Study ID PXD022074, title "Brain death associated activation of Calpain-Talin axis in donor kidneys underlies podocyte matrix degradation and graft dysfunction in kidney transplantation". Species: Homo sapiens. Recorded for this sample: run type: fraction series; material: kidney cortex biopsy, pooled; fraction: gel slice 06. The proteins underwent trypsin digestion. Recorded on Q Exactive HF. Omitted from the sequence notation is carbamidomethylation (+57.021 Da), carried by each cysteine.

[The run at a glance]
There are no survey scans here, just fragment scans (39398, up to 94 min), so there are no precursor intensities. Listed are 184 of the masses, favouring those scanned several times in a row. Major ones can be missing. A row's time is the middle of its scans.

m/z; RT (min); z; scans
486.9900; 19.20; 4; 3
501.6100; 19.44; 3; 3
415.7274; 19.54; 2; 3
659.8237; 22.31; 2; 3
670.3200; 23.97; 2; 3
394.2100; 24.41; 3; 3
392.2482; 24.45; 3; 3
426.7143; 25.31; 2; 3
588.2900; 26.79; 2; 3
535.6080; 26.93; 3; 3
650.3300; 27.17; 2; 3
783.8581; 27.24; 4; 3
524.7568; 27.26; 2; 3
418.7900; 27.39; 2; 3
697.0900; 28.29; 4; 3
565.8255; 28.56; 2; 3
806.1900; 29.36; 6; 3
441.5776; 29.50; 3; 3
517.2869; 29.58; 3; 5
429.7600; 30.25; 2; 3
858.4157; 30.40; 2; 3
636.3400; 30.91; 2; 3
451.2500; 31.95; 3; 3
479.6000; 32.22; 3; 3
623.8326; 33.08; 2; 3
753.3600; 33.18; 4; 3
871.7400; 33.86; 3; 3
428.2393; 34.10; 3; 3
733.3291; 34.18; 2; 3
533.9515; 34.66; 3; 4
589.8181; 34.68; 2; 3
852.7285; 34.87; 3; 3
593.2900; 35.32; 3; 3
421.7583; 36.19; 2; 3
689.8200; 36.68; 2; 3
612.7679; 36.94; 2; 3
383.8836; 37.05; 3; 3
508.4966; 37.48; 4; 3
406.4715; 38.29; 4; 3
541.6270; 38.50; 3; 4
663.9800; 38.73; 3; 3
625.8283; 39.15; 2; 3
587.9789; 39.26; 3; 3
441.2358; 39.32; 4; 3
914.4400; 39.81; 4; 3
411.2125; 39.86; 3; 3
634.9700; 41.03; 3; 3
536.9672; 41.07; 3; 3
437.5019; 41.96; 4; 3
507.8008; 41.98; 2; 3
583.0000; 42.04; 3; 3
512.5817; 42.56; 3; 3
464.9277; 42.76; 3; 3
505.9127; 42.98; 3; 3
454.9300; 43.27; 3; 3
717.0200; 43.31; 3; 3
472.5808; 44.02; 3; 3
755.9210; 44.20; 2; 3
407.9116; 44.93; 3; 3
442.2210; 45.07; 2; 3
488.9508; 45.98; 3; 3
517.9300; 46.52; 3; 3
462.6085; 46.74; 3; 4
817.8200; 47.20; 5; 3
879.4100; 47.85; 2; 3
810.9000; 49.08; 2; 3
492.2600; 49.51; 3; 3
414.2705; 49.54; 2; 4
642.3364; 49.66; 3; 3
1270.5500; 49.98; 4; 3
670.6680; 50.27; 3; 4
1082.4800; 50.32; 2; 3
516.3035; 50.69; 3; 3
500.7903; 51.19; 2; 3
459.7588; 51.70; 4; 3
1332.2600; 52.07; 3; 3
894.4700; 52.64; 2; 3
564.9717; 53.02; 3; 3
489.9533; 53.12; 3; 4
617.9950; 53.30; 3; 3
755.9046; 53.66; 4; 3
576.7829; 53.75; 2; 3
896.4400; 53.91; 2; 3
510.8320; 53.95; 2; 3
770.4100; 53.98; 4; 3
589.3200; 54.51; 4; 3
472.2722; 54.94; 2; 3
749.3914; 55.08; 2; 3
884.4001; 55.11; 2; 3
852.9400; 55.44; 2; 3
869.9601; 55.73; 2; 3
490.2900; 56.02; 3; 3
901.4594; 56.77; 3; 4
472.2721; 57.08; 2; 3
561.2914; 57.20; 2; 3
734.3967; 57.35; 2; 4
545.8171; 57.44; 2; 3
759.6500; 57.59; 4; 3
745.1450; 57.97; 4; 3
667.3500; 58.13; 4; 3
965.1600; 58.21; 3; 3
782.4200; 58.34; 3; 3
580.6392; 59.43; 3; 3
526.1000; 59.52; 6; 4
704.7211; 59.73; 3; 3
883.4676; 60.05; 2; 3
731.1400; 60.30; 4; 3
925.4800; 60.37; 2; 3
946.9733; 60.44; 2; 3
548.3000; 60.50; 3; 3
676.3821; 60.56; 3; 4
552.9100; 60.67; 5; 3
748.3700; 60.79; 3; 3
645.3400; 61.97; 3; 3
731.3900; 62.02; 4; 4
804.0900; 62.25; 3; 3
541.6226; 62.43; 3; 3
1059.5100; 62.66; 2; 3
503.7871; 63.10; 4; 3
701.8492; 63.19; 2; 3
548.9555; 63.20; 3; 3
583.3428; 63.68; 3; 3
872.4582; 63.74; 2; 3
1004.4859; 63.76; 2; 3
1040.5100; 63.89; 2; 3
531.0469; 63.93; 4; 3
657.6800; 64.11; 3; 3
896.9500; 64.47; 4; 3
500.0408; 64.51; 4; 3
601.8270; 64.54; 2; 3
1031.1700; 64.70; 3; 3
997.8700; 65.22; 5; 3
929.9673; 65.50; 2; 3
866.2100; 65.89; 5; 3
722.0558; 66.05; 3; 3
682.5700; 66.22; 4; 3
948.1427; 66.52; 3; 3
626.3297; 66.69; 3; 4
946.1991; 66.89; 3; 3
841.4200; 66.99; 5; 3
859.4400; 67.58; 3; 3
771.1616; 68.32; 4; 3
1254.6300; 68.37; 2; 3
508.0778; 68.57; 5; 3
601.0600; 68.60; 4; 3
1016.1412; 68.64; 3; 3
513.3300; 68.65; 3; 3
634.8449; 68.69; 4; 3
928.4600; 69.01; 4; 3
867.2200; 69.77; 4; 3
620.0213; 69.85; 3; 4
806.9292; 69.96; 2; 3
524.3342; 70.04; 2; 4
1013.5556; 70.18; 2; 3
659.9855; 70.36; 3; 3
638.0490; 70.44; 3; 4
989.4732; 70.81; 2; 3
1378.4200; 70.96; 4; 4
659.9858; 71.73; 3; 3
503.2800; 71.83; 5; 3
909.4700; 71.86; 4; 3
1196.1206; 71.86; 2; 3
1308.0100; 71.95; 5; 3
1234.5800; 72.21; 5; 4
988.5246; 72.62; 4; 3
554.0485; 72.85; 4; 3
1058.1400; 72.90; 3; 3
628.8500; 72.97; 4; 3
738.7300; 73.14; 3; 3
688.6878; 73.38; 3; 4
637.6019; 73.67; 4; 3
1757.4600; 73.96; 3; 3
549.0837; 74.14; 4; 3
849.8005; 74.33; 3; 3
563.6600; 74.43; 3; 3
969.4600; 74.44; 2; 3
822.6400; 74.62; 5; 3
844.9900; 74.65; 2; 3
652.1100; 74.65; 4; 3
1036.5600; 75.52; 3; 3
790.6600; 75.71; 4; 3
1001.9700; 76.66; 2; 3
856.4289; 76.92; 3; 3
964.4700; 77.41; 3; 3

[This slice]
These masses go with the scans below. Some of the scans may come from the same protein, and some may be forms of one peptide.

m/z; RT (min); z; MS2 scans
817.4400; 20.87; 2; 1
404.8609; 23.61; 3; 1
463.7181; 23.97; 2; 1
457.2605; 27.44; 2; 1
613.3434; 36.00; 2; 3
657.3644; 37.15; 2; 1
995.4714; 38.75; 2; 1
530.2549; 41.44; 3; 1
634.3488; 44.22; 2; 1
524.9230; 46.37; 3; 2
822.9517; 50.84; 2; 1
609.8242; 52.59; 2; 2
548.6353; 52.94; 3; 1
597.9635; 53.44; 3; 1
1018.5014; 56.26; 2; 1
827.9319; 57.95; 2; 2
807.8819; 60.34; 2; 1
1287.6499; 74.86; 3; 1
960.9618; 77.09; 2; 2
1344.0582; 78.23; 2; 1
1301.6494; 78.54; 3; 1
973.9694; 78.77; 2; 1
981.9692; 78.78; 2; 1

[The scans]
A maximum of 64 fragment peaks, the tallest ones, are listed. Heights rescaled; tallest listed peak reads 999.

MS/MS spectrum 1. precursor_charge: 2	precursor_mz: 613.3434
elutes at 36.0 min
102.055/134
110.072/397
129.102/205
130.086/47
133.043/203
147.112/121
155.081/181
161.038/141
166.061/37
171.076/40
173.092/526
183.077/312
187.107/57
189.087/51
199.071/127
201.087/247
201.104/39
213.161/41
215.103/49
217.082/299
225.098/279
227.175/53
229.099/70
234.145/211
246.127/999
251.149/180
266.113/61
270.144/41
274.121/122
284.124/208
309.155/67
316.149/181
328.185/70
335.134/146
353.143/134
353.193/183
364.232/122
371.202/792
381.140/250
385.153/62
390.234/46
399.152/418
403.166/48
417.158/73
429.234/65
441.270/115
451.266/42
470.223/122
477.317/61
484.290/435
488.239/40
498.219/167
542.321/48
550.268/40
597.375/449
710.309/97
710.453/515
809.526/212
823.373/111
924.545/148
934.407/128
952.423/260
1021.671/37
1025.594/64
ID: EATDVIIIHSK (prob. 0.99)
Source protein: Aminopeptidase N (ANPEP, P15144)
Matched peaks: 102.055 [a1] | 110.072 [Imm-H] | 129.102 [y1-H2O] | 130.086 [y1-NH3] | 147.112 [y1] | 173.092 [a2] | 183.077 [b2-H2O] | 187.107 [internal DV-CO] | 189.087 [internal TD-CO] | 199.071 [internal TD-H2O] | 201.087 [b2] | 213.161 [internal VI] | 215.103 [internal DV] | 217.082 [internal TD] | 225.098 [internal HS] | 227.175 [internal II] | 234.145 [y2] | 251.149 [internal IH] | 284.124 [b3-H2O] | 316.149 [internal TDV] | 328.185 [internal DVI] | 353.193 [y3-H2O] | 364.232 [internal IIH] | 371.202 [y3] | 399.152 [b4-H2O] | 417.158 [b4] | 429.234 [internal TDVI] | 441.270 [internal DVII] | 451.266 [internal IIHS] | 477.317 [internal IIIH] | 484.290 [y4] | 498.219 [b5-H2O] | 597.375 [y5] | 710.453 [y6] | 809.526 [y7] | 924.545 [y8] | 1025.594 [y9]

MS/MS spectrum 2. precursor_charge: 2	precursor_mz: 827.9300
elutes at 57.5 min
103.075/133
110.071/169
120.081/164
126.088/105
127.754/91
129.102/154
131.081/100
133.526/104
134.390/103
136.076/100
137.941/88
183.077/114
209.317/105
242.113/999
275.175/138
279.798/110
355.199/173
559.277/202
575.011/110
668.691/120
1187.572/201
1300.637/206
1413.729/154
ID: (ac)-AQIINDAFNLASAHK (prob. 0.30)
Source protein: Aminopeptidase N (ANPEP, P15144), if the peptide is right
Matched peaks: 110.071 [Imm-H] | 120.081 [Imm-F] | 129.102 [y1-H2O] | 242.113 [b2] | 355.199 [b3] | 1187.572 [y11] | 1300.637 [b12] | 1413.729 [y13]

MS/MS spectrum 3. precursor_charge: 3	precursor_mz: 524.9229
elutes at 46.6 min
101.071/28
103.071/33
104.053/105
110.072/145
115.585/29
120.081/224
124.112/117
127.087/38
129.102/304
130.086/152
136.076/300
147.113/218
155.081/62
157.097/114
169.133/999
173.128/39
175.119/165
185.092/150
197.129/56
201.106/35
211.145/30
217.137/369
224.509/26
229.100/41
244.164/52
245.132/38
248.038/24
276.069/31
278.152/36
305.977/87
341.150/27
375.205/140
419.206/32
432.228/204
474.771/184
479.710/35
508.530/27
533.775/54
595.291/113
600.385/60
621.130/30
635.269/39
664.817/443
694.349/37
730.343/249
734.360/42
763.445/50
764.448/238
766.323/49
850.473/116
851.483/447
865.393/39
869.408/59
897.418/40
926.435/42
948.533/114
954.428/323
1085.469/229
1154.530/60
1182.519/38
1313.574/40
ID: LMFDRSEVYGPMK (prob. 0.99)
Source protein: Aminopeptidase N (ANPEP, P15144)
Matched peaks: 104.053 [Imm-M] | 120.081 [Imm-F] | 129.102 [y1-H2O] | 130.086 [y1-NH3] | 136.076 [Imm-Y] | 147.113 [y1] | 217.137 [a2] | 245.132 [b2] | 278.152 [y2] | 375.205 [y3] | 419.206 [internal FDR] | 432.228 [y4] | 533.775 [y9^2+] | 595.291 [y5] | 664.817 [y11^2+] | 694.349 [y6] | 730.343 [y12^2+]

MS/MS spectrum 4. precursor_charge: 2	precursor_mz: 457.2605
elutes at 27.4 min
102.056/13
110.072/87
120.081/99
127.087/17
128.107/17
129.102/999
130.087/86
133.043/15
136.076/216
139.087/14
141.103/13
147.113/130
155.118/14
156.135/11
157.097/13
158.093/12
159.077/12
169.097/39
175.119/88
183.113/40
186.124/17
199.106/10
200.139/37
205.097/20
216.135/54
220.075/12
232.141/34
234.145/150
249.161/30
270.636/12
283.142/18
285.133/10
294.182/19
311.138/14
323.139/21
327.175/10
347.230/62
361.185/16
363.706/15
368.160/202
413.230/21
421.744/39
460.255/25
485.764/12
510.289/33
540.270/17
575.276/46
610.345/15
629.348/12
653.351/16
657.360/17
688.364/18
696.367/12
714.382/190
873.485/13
ID: AKGFYISK (prob. 0.99)
Source protein: Aminopeptidase N (ANPEP, P15144)
Matched peaks: 120.081 [Imm-F] | 129.102 [y1-H2O] | 130.087 [y1-NH3] | 136.076 [Imm-Y] | 147.113 [y1] | 183.113 [b2-NH3] | 200.139 [b2] | 216.135 [y2-H2O] | 234.145 [y2] | 347.230 [y3] | 368.160 [internal GFY] | 413.230 [y7-NH3^2+] | 421.744 [y7^2+] | 510.289 [y4] | 657.360 [y5] | 696.367 [y6-H2O] | 714.382 [y6]

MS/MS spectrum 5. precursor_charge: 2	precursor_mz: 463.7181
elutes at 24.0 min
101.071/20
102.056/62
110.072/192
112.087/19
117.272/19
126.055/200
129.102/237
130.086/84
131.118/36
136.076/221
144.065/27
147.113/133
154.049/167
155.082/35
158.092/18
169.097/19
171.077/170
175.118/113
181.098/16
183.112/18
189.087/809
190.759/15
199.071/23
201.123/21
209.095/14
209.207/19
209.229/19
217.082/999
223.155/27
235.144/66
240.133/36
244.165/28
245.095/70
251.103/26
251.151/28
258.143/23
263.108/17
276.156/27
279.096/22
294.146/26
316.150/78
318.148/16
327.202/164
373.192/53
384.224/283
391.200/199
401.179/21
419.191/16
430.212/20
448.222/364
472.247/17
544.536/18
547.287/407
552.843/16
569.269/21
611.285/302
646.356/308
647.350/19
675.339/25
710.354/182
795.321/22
ID: SEVYGPM(ox)K (prob. 0.99)
Source protein: Aminopeptidase N (ANPEP, P15144)
Matched peaks: 102.056 [Imm-E] | 129.102 [y1-H2O] | 130.086 [y1-NH3] | 136.076 [Imm-Y] | 147.113 [y1] | 155.082 [internal GP] | 189.087 [a2] | 199.071 [b2-H2O] | 217.082 [b2] | 245.095 [internal PM(ox)] | 294.146 [y2] | 316.150 [b3] | 327.202 [y3-CH4SO] | 373.192 [y3-H2O] | 384.224 [y4-CH4SO] | 391.200 [y3] | 430.212 [y4-H2O] | 448.222 [y4] | 547.287 [y5-CH4SO] | 611.285 [y5] | 646.356 [y6-CH4SO] | 710.354 [y6]

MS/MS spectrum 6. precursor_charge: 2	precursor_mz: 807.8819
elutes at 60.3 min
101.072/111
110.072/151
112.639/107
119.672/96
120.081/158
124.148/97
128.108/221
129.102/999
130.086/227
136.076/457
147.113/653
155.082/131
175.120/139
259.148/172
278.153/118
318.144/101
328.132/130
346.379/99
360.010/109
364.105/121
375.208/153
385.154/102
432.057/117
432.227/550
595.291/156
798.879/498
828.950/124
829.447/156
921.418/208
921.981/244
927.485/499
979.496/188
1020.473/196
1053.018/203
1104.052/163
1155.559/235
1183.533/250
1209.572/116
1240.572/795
Compared with scan 3, the neutral mass is about 42.00 Da heavier. The peaks in common include scan 3's y1, y2, y3, y4 and y5.
ID: (ac)-LMFDRSEVYGPMK (prob. 0.85)
Source protein: Aminopeptidase N (ANPEP, P15144)
Matched peaks: 120.081 [Imm-F] | 128.108 [a1] | 129.102 [y1-H2O] | 130.086 [y1-NH3] | 136.076 [Imm-Y] | 147.113 [y1] | 155.082 [internal GP] | 259.148 [a2] | 278.153 [y2] | 318.144 [internal YGP] | 375.208 [y3] | 432.227 [y4] | 595.291 [y5] | 798.879 [prec-H2O^2+] | 921.418 [b7] | 1020.473 [b8] | 1155.559 [a9] | 1183.533 [b9] | 1240.572 [b10]

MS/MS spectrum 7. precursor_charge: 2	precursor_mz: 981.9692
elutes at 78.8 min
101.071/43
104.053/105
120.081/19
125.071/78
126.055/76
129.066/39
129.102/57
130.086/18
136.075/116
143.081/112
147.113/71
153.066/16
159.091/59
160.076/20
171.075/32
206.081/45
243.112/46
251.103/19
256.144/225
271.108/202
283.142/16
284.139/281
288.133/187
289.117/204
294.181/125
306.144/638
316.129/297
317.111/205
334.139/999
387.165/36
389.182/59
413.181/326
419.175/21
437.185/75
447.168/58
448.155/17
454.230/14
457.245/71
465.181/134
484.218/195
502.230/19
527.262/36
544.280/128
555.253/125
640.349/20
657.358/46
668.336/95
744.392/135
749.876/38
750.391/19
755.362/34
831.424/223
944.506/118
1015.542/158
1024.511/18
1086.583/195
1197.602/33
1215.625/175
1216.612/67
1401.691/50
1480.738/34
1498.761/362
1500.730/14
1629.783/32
ID: (ac)-QYMPWEAALSSLSYFK (prob. 0.75)
Source protein: Aminopeptidase N (ANPEP, P15144), if the peptide is right
Matched peaks: 101.071 [Imm-Q] | 104.053 [Imm-M] | 120.081 [Imm-F] | 129.102 [y1-H2O] | 130.086 [y1-NH3] | 136.075 [Imm-Y] | 143.081 [a1] | 147.113 [y1] | 159.091 [Imm-W] | 171.075 [b1] | 251.103 [internal SY] | 256.144 [internal PW-CO] | 284.139 [internal PW] | 294.181 [y2] | 306.144 [a2] | 316.129 [b2-H2O] | 317.111 [b2-NH3] | 334.139 [b2] | 387.165 [internal WEA] | 413.181 [internal PWE] | 437.185 [a3] | 447.168 [b3-H2O] | 448.155 [b3-NH3] | 457.245 [y3] | 465.181 [b3] | 484.218 [internal PWEA] | 544.280 [y4] | 555.253 [internal PWEAA] | 657.358 [y5] | 668.336 [internal PWEAAL] | 744.392 [y6] | 749.876 [y13^2+] | 831.424 [y7] | 944.506 [y8] | 1015.542 [y9] | 1086.583 [y10] | 1197.602 [y11-H2O] | 1215.625 [y11] | 1401.691 [y12] | 1480.738 [y13-H2O] | 1498.761 [y13] | 1629.783 [y14]

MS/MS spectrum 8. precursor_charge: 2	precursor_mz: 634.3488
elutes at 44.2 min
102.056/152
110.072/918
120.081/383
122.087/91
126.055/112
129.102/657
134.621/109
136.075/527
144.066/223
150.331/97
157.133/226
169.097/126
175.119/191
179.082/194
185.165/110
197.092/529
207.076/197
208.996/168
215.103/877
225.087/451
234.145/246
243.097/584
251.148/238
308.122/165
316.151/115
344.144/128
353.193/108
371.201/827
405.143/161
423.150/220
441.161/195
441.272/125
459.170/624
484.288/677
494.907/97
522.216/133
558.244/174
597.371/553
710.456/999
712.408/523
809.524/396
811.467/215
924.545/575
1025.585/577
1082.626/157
Compared with scan 1, the neutral mass is about 42.01 Da heavier. Shared peaks include scan 1's y2, y3, y4, y5, y6, y7, y8 and y9. Shifted by that mass: that scan's b2 to 243.097, b4 to 459.170.
ID: (ac)-EATDVIIIHSK (prob. 0.80)
Source protein: Aminopeptidase N (ANPEP, P15144), if the peptide is right
Matched peaks: 102.056 [Imm-E] | 110.072 [Imm-H] | 129.102 [y1-H2O] | 144.066 [a1] | 215.103 [a2] | 225.087 [b2-H2O] | 234.145 [y2] | 243.097 [b2] | 251.148 [internal IH] | 316.151 [a3] | 344.144 [b3] | 353.193 [y3-H2O] | 371.201 [y3] | 441.161 [b4-H2O] | 441.272 [internal DVII] | 459.170 [b4] | 484.288 [y4] | 558.244 [b5] | 597.371 [y5] | 710.456 [y6] | 809.524 [y7] | 924.545 [y8] | 1025.585 [y9]

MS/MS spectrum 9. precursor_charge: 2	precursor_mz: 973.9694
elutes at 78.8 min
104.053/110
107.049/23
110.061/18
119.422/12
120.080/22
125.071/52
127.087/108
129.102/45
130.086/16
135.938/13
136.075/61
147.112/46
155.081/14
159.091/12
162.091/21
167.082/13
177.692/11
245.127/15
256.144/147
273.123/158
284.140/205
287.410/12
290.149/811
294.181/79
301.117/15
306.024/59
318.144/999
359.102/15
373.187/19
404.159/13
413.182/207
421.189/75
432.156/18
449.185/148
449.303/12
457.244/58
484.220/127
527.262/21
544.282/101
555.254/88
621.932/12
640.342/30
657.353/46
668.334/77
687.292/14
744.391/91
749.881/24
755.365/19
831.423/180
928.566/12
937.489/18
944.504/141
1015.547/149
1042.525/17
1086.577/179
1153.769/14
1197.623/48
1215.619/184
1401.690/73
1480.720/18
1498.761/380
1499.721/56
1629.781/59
ID: (+26)-QYMPWEAALSSLSYFK (prob. 0.90)
Source protein: Aminopeptidase N (ANPEP, P15144)
Matched peaks: 104.053 [Imm-M] | 120.080 [Imm-F] | 127.087 [a1] | 129.102 [y1-H2O] | 130.086 [y1-NH3] | 136.075 [Imm-Y] | 147.112 [y1] | 155.081 [b1] | 159.091 [Imm-W] | 256.144 [internal PW-CO] | 284.140 [internal PW] | 290.149 [a2] | 294.181 [y2] | 301.117 [b2-NH3] | 318.144 [b2] | 413.182 [internal PWE] | 421.189 [a3] | 432.156 [b3-NH3] | 449.185 [b3] | 457.244 [y3] | 484.220 [internal PWEA] | 544.282 [y4] | 555.254 [internal PWEAA] | 640.342 [y5-NH3] | 657.353 [y5] | 668.334 [internal PWEAAL] | 744.391 [y6] | 749.881 [y13^2+] | 831.423 [y7] | 944.504 [y8] | 1015.547 [y9] | 1086.577 [y10] | 1197.623 [y11-H2O] | 1215.619 [y11] | 1401.690 [y12] | 1480.720 [y13-H2O] | 1498.761 [y13] | 1629.781 [y14]

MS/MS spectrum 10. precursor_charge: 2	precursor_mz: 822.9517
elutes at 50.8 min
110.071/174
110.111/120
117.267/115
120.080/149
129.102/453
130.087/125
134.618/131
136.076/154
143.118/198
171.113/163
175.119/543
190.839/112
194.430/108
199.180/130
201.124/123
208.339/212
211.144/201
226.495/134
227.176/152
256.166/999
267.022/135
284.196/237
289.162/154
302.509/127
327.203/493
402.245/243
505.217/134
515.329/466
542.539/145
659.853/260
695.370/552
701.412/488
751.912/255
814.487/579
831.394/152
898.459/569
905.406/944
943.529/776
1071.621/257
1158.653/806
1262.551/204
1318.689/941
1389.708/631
ID: AALACSKELWILNR (prob. 0.99)
Source protein: Aminopeptidase N (ANPEP, P15144)
Matched peaks: 175.119 [y1] | 199.180 [internal IL-CO] | 227.176 [internal IL] | 256.166 [b3] | 289.162 [y2] | 327.203 [b4] | 402.245 [y3] | 515.329 [y4] | 659.853 [y10^2+] | 695.370 [y11^2+] | 701.412 [y5] | 751.912 [y12^2+] | 814.487 [y6] | 831.394 [b8] | 943.529 [y7] | 1071.621 [y8] | 1158.653 [y9] | 1318.689 [y10] | 1389.708 [y11]

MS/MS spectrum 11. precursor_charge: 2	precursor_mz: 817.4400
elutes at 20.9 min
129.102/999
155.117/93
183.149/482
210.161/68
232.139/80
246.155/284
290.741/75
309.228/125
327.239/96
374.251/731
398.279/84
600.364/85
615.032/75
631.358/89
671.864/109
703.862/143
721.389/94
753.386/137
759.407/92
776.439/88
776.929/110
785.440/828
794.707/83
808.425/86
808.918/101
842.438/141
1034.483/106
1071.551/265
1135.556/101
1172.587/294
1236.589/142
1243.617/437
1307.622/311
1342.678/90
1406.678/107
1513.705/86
ID: KVVATTQM(ox)QAADARK (prob. 0.99)
Source protein: Aminopeptidase N (ANPEP, P15144)
Matched peaks: 129.102 [y1-H2O] | 210.161 [b2-H2O] | 309.228 [b3-H2O] | 327.239 [b3] | 374.251 [y3] | 398.279 [b4] | 600.364 [b6] | 631.358 [y6] | 703.862 [y13^2+] | 721.389 [y14-CH4SO^2+] | 753.386 [y14^2+] | 759.407 [y7] | 785.440 [prec-CH4SO^2+] | 808.425 [prec-H2O^2+] | 808.918 [prec-NH3^2+] | 1071.551 [y10-CH4SO] | 1135.556 [y10] | 1236.589 [y11] | 1243.617 [b12-NH3] | 1307.622 [y12] | 1406.678 [y13]

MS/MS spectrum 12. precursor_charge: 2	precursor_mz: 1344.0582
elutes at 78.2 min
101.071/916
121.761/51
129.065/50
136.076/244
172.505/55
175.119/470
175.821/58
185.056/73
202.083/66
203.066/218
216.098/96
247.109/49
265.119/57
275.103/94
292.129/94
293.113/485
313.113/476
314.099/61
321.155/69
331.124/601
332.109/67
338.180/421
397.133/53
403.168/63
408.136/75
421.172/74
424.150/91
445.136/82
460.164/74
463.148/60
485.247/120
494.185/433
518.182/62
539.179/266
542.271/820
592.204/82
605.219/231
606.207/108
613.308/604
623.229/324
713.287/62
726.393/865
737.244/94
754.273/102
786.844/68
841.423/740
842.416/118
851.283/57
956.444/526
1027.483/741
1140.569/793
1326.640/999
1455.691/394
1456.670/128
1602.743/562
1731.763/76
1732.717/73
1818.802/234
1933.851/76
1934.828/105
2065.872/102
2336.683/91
ID: DSQYEMDSEFEGELADDLAGFYR (prob. 0.99)
Source protein: Aminopeptidase N (ANPEP, P15144)
Matched peaks: 101.071 [Imm-Q] | 129.065 [internal AG] | 136.076 [Imm-Y] | 175.119 [y1] | 185.056 [b2-H2O] | 203.066 [b2] | 216.098 [internal SQ] | 265.119 [internal YE-CO] | 275.103 [internal YE-H2O] | 292.129 [internal QY] | 293.113 [internal YE] | 313.113 [b3-H2O] | 314.099 [b3-NH3] | 321.155 [y2-NH3] | 331.124 [b3] | 332.109 [internal DSE] | 338.180 [y2] | 421.172 [internal QYE] | 424.150 [internal YEM] | 463.148 [internal EMDS] | 485.247 [y3] | 494.185 [b4] | 539.179 [internal YEMD] | 542.271 [y4] | 605.219 [b5-H2O] | 606.207 [b5-NH3] | 613.308 [y5] | 623.229 [b5] | 726.393 [y6] | 737.244 [b6-NH3] | 754.273 [b6] | 841.423 [y7] | 851.283 [b7-H2O] | 956.444 [y8] | 1027.483 [y9] | 1140.569 [y10] | 1326.640 [y12] | 1455.691 [y13] | 1602.743 [y14] | 1731.763 [y15] | 1818.802 [y16] | 1933.851 [y17]

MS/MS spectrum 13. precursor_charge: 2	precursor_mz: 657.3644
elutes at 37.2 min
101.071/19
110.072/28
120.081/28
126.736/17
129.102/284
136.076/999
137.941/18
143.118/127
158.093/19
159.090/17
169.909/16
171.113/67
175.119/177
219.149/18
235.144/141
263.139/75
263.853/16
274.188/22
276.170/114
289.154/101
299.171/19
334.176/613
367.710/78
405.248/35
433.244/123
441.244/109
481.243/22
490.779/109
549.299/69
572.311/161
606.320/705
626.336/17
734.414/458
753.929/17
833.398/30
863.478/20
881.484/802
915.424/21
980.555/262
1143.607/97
ID: GLYVFKGSSTVR (prob. 0.99)
Source protein: Aminopeptidase N (ANPEP, P15144)
Matched peaks: 120.081 [Imm-F] | 136.076 [Imm-Y] | 143.118 [a2] | 158.093 [y1-NH3] | 171.113 [b2] | 175.119 [y1] | 235.144 [internal YV-CO] | 263.139 [internal YV] | 274.188 [y2] | 276.170 [internal FK] | 334.176 [b3] | 367.710 [y7^2+] | 405.248 [a4] | 433.244 [b4] | 441.244 [y8^2+] | 490.779 [y9^2+] | 549.299 [y5] | 572.311 [y10^2+] | 606.320 [y6] | 734.414 [y7] | 863.478 [y8-H2O] | 881.484 [y8] | 980.555 [y9] | 1143.607 [y10]

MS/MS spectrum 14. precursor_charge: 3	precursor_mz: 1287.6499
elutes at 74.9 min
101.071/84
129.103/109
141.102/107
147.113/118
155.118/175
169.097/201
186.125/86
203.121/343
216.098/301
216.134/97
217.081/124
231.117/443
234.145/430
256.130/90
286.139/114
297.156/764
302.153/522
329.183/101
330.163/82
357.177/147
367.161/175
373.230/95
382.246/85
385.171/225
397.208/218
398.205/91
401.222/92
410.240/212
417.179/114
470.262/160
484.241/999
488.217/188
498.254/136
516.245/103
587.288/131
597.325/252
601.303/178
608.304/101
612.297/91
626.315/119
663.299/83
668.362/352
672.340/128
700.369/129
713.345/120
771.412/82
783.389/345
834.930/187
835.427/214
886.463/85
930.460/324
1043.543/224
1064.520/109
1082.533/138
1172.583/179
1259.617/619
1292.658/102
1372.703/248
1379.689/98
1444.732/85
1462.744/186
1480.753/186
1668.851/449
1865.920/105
ID: VMAVDALASSHPLSTPASEINTPAQISELFDAISYSK (prob. 0.99)
Source protein: Aminopeptidase N (ANPEP, P15144)
Matched peaks: 101.071 [Imm-Q] | 129.103 [y1-H2O] | 141.102 [internal PA-CO] | 147.113 [y1] | 169.097 [internal PA] | 203.121 [a2] | 216.098 [internal NT] | 216.134 [y2-H2O] | 217.081 [internal SE] | 231.117 [b2] | 234.145 [y2] | 256.130 [internal PAS] | 286.139 [internal AVD] | 297.156 [internal PAQ] | 302.153 [b3] | 329.183 [internal INT] | 357.177 [internal EIN] | 373.230 [a4] | 385.171 [internal PASE] | 397.208 [y3] | 398.205 [internal TPAQ] | 401.222 [b4] | 410.240 [internal PAQI] | 417.179 [internal MAVD] | 484.241 [y4] | 498.254 [internal PASEI] | 516.245 [b5] | 587.288 [b6] | 597.325 [y5] | 612.297 [internal PASEIN] | 626.315 [internal PAQISE] | 668.362 [y6] | 700.369 [b7] | 771.412 [b8] | 783.389 [y7] | 834.930 [y15^2+] | 835.427 [y15^2+ 13C] | 930.460 [y8] | 1043.543 [y9] | 1064.520 [b11-H2O] | 1082.533 [b11] | 1172.583 [y10] | 1259.617 [y11] | 1292.658 [b13] | 1372.703 [y12] | 1379.689 [b14] | 1462.744 [b15-H2O] | 1480.753 [b15] | 1668.851 [y15] | 1865.920 [y17-H2O]

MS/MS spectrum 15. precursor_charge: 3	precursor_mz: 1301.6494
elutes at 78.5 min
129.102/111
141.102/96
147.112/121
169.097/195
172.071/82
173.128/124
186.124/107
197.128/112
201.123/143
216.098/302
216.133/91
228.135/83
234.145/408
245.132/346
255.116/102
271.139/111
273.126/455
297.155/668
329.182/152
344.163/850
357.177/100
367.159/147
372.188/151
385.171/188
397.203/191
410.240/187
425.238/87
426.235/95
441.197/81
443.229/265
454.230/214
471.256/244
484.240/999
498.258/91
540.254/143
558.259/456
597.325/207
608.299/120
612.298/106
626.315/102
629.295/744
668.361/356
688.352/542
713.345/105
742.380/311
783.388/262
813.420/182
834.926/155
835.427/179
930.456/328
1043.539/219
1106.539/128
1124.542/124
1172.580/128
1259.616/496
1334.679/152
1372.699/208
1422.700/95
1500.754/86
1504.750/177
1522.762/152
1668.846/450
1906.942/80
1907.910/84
Against scan 14, the neutral mass is about 42.00 Da heavier. Shared peaks include scan 14's y7, y8, y9, y10, y11, y12, y15 and y15^2+. Shifted by that mass: scan 14's b4 to 443.229, b6 to 629.295, b7 to 742.380, b8 to 813.420, b11 to 1124.542.
ID: (ac)-VMAVDALASSHPLSTPASEINTPAQISELFDAISYSK (prob. 0.90)
Source protein: Aminopeptidase N (ANPEP, P15144)
Matched peaks: 129.102 [y1-H2O] | 141.102 [internal PA-CO] | 147.112 [y1] | 169.097 [internal PA] | 173.128 [internal LS-CO] | 201.123 [internal LS] | 216.098 [internal NT] | 216.133 [y2-H2O] | 228.135 [internal IN] | 234.145 [y2] | 245.132 [a2] | 255.116 [b2-H2O] | 273.126 [b2] | 297.155 [internal PAQ] | 329.182 [internal INT] | 344.163 [b3] | 357.177 [internal EIN] | 385.171 [internal PASE] | 397.203 [y3] | 410.240 [internal PAQI] | 426.235 [internal INTP] | 443.229 [b4] | 484.240 [y4] | 498.258 [internal PASEI] | 540.254 [b5-H2O] | 558.259 [b5] | 597.325 [y5] | 612.298 [internal PASEIN] | 626.315 [internal PAQISE] | 629.295 [b6] | 668.361 [y6] | 742.380 [b7] | 783.388 [y7] | 813.420 [b8] | 834.926 [y15^2+] | 835.427 [y15^2+ 13C] | 930.456 [y8] | 1043.539 [y9] | 1106.539 [b11-H2O] | 1124.542 [b11] | 1172.580 [y10] | 1259.616 [y11] | 1334.679 [b13] | 1372.699 [y12] | 1500.754 [y13] | 1504.750 [b15-H2O] | 1522.762 [b15] | 1668.846 [y15]

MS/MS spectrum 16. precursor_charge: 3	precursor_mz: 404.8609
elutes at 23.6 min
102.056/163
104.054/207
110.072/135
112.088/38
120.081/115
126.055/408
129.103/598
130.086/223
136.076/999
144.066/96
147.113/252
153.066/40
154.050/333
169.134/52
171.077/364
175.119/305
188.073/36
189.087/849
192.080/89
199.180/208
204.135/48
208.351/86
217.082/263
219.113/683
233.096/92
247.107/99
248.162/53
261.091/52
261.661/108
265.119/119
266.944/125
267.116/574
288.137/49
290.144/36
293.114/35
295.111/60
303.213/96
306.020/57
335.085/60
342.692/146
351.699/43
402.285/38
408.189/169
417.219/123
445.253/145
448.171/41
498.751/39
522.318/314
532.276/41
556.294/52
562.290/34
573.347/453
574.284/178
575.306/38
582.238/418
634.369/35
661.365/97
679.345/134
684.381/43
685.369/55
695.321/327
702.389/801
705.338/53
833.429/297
ID: SEYMEGNVRK (prob. 0.99)
Source protein: Aminopeptidase N (ANPEP, P15144)
Matched peaks: 102.056 [Imm-E] | 104.054 [Imm-M] | 112.088 [Imm-R-NH3] | 129.103 [y1-H2O] | 130.086 [y1-NH3] | 136.076 [Imm-Y] | 147.113 [y1] | 189.087 [a2] | 217.082 [b2] | 233.096 [internal ME-CO] | 261.091 [internal ME] | 265.119 [internal EY-CO] | 267.116 [internal YM-CO] | 293.114 [internal EY] | 295.111 [internal YM] | 303.213 [y2] | 342.692 [y6-H2O^2+] | 351.699 [y6^2+] | 402.285 [y3] | 417.219 [y7^2+] | 498.751 [y8^2+] | 573.347 [y5] | 684.381 [y6-H2O] | 685.369 [y6-NH3] | 702.389 [y6] | 833.429 [y7]

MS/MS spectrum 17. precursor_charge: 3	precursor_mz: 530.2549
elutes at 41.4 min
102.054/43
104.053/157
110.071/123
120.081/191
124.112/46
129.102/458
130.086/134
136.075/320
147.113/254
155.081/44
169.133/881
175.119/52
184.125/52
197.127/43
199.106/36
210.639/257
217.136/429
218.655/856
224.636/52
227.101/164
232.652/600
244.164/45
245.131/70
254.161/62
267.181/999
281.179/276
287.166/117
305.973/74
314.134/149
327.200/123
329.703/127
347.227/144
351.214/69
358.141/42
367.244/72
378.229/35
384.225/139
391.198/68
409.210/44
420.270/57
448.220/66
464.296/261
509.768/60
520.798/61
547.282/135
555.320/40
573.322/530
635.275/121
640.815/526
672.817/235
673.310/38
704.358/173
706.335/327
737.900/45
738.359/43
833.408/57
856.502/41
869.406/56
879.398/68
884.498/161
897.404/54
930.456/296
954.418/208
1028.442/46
Against scan 3, the neutral mass is about 16.00 Da heavier. Shared peaks include scan 3's b2 and y1. Shifted by that mass, divided by the ion's charge: scan 3's y3 to 391.198, y4 to 448.220, y11^2+ to 672.817.
ID: LMFDRSEVYGPM(ox)K (prob. 0.90)
Source protein: Aminopeptidase N (ANPEP, P15144)
Matched peaks: 102.054 [Imm-E] | 104.053 [Imm-M] | 120.081 [Imm-F] | 129.102 [y1-H2O] | 130.086 [y1-NH3] | 136.075 [Imm-Y] | 147.113 [y1] | 217.136 [a2] | 245.131 [b2] | 327.200 [y3-CH4SO] | 384.225 [y4-CH4SO] | 391.198 [y3] | 448.220 [y4] | 547.282 [y5-CH4SO] | 640.815 [y11-CH4SO^2+] | 672.817 [y11^2+] | 879.398 [b7]
Likely also present: LPRPPPPEMPESLK/3 at m/z 529.96, with 347.227 [y3] | 367.244 [b3] | 464.296 [b4] | 573.322 [y5] | 704.358 [y6] | 833.408 [y7] | 884.498 [b8] | 930.456 [y8]

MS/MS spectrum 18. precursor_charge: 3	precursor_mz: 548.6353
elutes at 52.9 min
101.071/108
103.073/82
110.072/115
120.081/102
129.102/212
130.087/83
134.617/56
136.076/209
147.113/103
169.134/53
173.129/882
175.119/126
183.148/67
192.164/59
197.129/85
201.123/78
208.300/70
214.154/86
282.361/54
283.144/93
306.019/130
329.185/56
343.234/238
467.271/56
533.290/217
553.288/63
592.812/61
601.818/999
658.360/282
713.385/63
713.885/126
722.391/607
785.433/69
ID: SIQLPTTVRDIMNR (prob. 0.90)
Source protein: Aminopeptidase N (ANPEP, P15144)
Matched peaks: 101.071 [Imm-Q] | 173.129 [a2] | 175.119 [y1] | 201.123 [b2] | 329.185 [b3] | 533.290 [y4] | 553.288 [y9^2+] | 592.812 [y10-H2O^2+] | 601.818 [y10^2+] | 658.360 [y11^2+] | 713.385 [y12-H2O^2+] | 722.391 [y12^2+]

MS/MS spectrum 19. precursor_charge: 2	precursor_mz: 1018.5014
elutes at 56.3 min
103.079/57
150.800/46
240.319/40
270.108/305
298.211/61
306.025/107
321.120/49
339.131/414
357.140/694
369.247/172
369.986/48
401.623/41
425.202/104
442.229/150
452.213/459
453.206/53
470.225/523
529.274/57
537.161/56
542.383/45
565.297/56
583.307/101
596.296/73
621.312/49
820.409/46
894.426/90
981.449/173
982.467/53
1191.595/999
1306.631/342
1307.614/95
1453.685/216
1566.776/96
ID: (+26)-ENSLLFDPLSSSSSNKER (prob. 0.40)
Source protein: Aminopeptidase N (ANPEP, P15144), if the peptide is right
Matched peaks: 270.108 [b2] | 339.131 [b3-H2O] | 357.140 [b3] | 442.229 [a4] | 452.213 [b4-H2O] | 470.225 [b4] | 529.274 [y4-NH3] | 565.297 [b5-H2O] | 583.307 [b5] | 596.296 [y11^2+] | 894.426 [y8] | 981.449 [y9] | 1191.595 [y11] | 1306.631 [y12] | 1453.685 [y13] | 1566.776 [y14]

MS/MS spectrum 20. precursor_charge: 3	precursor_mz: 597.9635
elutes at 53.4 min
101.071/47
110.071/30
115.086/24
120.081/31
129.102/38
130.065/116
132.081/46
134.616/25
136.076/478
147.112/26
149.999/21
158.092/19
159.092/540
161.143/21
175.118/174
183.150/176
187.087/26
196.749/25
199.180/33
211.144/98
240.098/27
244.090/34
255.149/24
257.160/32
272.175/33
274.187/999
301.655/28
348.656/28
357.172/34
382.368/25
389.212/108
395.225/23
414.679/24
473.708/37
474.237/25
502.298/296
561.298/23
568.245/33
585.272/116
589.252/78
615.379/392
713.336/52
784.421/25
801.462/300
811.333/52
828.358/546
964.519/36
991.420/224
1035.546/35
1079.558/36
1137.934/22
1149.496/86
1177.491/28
ID: DGRQQQDYWLIDVR (prob. 0.99)
Source protein: Aminopeptidase N (ANPEP, P15144)
Matched peaks: 101.071 [Imm-Q] | 136.076 [Imm-Y] | 158.092 [y1-NH3] | 159.092 [Imm-W] | 175.118 [y1] | 244.090 [internal QD] | 257.160 [y2-NH3] | 274.187 [y2] | 348.656 [b6-NH3^2+] | 357.172 [b6^2+] | 389.212 [y3] | 414.679 [b7^2+] | 502.298 [y4] | 568.245 [b5-NH3] | 585.272 [b5] | 589.252 [b9^2+] | 615.379 [y5] | 713.336 [b6] | 801.462 [y6] | 811.333 [b7-NH3] | 828.358 [b7] | 964.519 [y7] | 991.420 [b8] | 1079.558 [y8] | 1177.491 [b9]

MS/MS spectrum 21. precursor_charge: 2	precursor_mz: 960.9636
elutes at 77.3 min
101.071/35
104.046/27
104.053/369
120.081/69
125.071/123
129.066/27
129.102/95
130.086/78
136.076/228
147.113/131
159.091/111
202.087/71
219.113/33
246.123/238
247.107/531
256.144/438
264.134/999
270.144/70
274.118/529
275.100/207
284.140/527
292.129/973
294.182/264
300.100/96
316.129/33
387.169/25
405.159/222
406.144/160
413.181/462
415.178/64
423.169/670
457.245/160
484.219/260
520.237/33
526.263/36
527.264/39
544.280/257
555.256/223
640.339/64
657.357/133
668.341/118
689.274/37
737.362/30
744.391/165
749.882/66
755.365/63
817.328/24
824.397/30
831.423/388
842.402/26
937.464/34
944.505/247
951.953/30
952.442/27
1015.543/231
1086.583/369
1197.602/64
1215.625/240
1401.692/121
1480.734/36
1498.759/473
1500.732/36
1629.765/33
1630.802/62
Relative to scan 9, this peptide measures about 26.01 Da lighter. The peaks in common include scan 9's y7, y8, y9, y10, y11, y12, y13 and y13^2+. Shifted by that mass: scan 9's b2 to 292.129, b3 to 423.169.
ID: QYMPWEAALSSLSYFK (prob. 0.99)
Source protein: Aminopeptidase N (ANPEP, P15144)
Matched peaks: 101.071 [a1] | 104.053 [Imm-M] | 120.081 [Imm-F] | 129.102 [y1-H2O] | 130.086 [y1-NH3] | 136.076 [Imm-Y] | 147.113 [y1] | 159.091 [Imm-W] | 256.144 [internal PW-CO] | 264.134 [a2] | 274.118 [b2-H2O] | 275.100 [b2-NH3] | 284.140 [internal PW] | 292.129 [b2] | 294.182 [y2] | 316.129 [internal WE] | 405.159 [b3-H2O] | 406.144 [b3-NH3] | 413.181 [internal PWE] | 415.178 [internal MPW] | 423.169 [b3] | 457.245 [y3] | 484.219 [internal PWEA] | 526.263 [y4-H2O] | 544.280 [y4] | 555.256 [internal PWEAA] | 640.339 [y5-NH3] | 657.357 [y5] | 668.341 [internal PWEAAL] | 689.274 [b5-NH3] | 744.391 [y6] | 749.882 [y13^2+] | 817.328 [b6-H2O] | 831.423 [y7] | 944.505 [y8] | 951.953 [prec-H2O^2+] | 952.442 [prec-NH3^2+] | 1015.543 [y9] | 1086.583 [y10] | 1197.602 [y11-H2O] | 1215.625 [y11] | 1401.692 [y12] | 1480.734 [y13-H2O] | 1498.759 [y13]

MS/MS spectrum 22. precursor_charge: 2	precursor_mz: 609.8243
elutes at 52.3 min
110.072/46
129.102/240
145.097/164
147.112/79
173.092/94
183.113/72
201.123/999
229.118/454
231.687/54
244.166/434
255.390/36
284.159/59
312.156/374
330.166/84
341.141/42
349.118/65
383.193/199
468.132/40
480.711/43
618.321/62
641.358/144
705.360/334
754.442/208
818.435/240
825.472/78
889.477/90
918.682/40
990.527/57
ID: DLTALSNM(ox)LPK (prob. 0.99)
Source protein: Aminopeptidase N (ANPEP, P15144)
Matched peaks: 129.102 [y1-H2O] | 145.097 [internal TA-CO] | 147.112 [y1] | 173.092 [internal TA] | 201.123 [a2] | 229.118 [b2] | 244.166 [y2] | 312.156 [b3-H2O] | 330.166 [b3] | 349.118 [internal SNM(ox)] | 383.193 [b4-H2O] | 618.321 [y5] | 641.358 [y6-CH4SO] | 705.360 [y6] | 754.442 [y7-CH4SO] | 818.435 [y7] | 889.477 [y8] | 990.527 [y9]

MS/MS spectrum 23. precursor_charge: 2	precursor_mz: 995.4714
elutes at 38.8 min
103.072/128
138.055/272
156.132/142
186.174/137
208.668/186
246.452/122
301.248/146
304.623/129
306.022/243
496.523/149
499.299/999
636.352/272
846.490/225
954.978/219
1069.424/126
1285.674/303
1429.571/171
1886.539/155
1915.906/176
ID: QWM(ox)ENPNNNPIHPNLR (prob. 0.90)
Source protein: Aminopeptidase N (ANPEP, P15144)
Matched peaks: 499.299 [y4] | 636.352 [y5] | 846.490 [y7] | 1285.674 [y11]

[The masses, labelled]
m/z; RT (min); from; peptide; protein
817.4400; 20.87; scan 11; KVVATTQM(ox)QAADARK; ANPEP
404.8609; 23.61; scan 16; SEYMEGNVRK; ANPEP
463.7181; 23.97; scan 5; SEVYGPM(ox)K; ANPEP
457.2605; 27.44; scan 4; AKGFYISK; ANPEP
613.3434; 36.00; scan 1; EATDVIIIHSK; ANPEP
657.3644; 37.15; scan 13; GLYVFKGSSTVR; ANPEP
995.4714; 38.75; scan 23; QWM(ox)ENPNNNPIHPNLR; ANPEP
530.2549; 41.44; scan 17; LMFDRSEVYGPM(ox)K; ANPEP
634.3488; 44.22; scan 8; (ac)-EATDVIIIHSK (uncertain); ANPEP, if the peptide is right
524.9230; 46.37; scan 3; LMFDRSEVYGPMK; ANPEP
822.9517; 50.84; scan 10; AALACSKELWILNR; ANPEP
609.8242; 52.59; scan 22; DLTALSNM(ox)LPK; ANPEP
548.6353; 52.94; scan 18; SIQLPTTVRDIMNR; ANPEP
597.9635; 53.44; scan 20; DGRQQQDYWLIDVR; ANPEP
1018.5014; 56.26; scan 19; (+26)-ENSLLFDPLSSSSSNKER (only a guess); ANPEP, if the peptide is right
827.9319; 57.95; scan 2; (ac)-AQIINDAFNLASAHK (only a guess); ANPEP, if the peptide is right
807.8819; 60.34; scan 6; (ac)-LMFDRSEVYGPMK; ANPEP
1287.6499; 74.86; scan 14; VMAVDALASSHPLSTPASEINTPAQISELFDAISYSK; ANPEP
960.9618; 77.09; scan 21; QYMPWEAALSSLSYFK; ANPEP
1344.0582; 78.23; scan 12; DSQYEMDSEFEGELADDLAGFYR; ANPEP
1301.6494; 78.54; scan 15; (ac)-VMAVDALASSHPLSTPASEINTPAQISELFDAISYSK; ANPEP
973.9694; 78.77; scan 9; (+26)-QYMPWEAALSSLSYFK; ANPEP
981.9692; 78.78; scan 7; (ac)-QYMPWEAALSSLSYFK (uncertain); ANPEP, if the peptide is right

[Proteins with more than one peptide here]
- Scans 1, 3, 4, 5, 6, 9, 10, 11, 12, 13, 14, 15, 16, 17, 18, 20, 21, 22 and 23: 15 peptides of Aminopeptidase N (ANPEP, P15144). These scans cover residues 2-9, 99-110, 115-125, 173-219, 242-252, 443-479, 529-542, 593-606, 691-719, 778-793 and 830-843 of its 967 residues. Scans 2, 7, 8 and 19 may belong here too.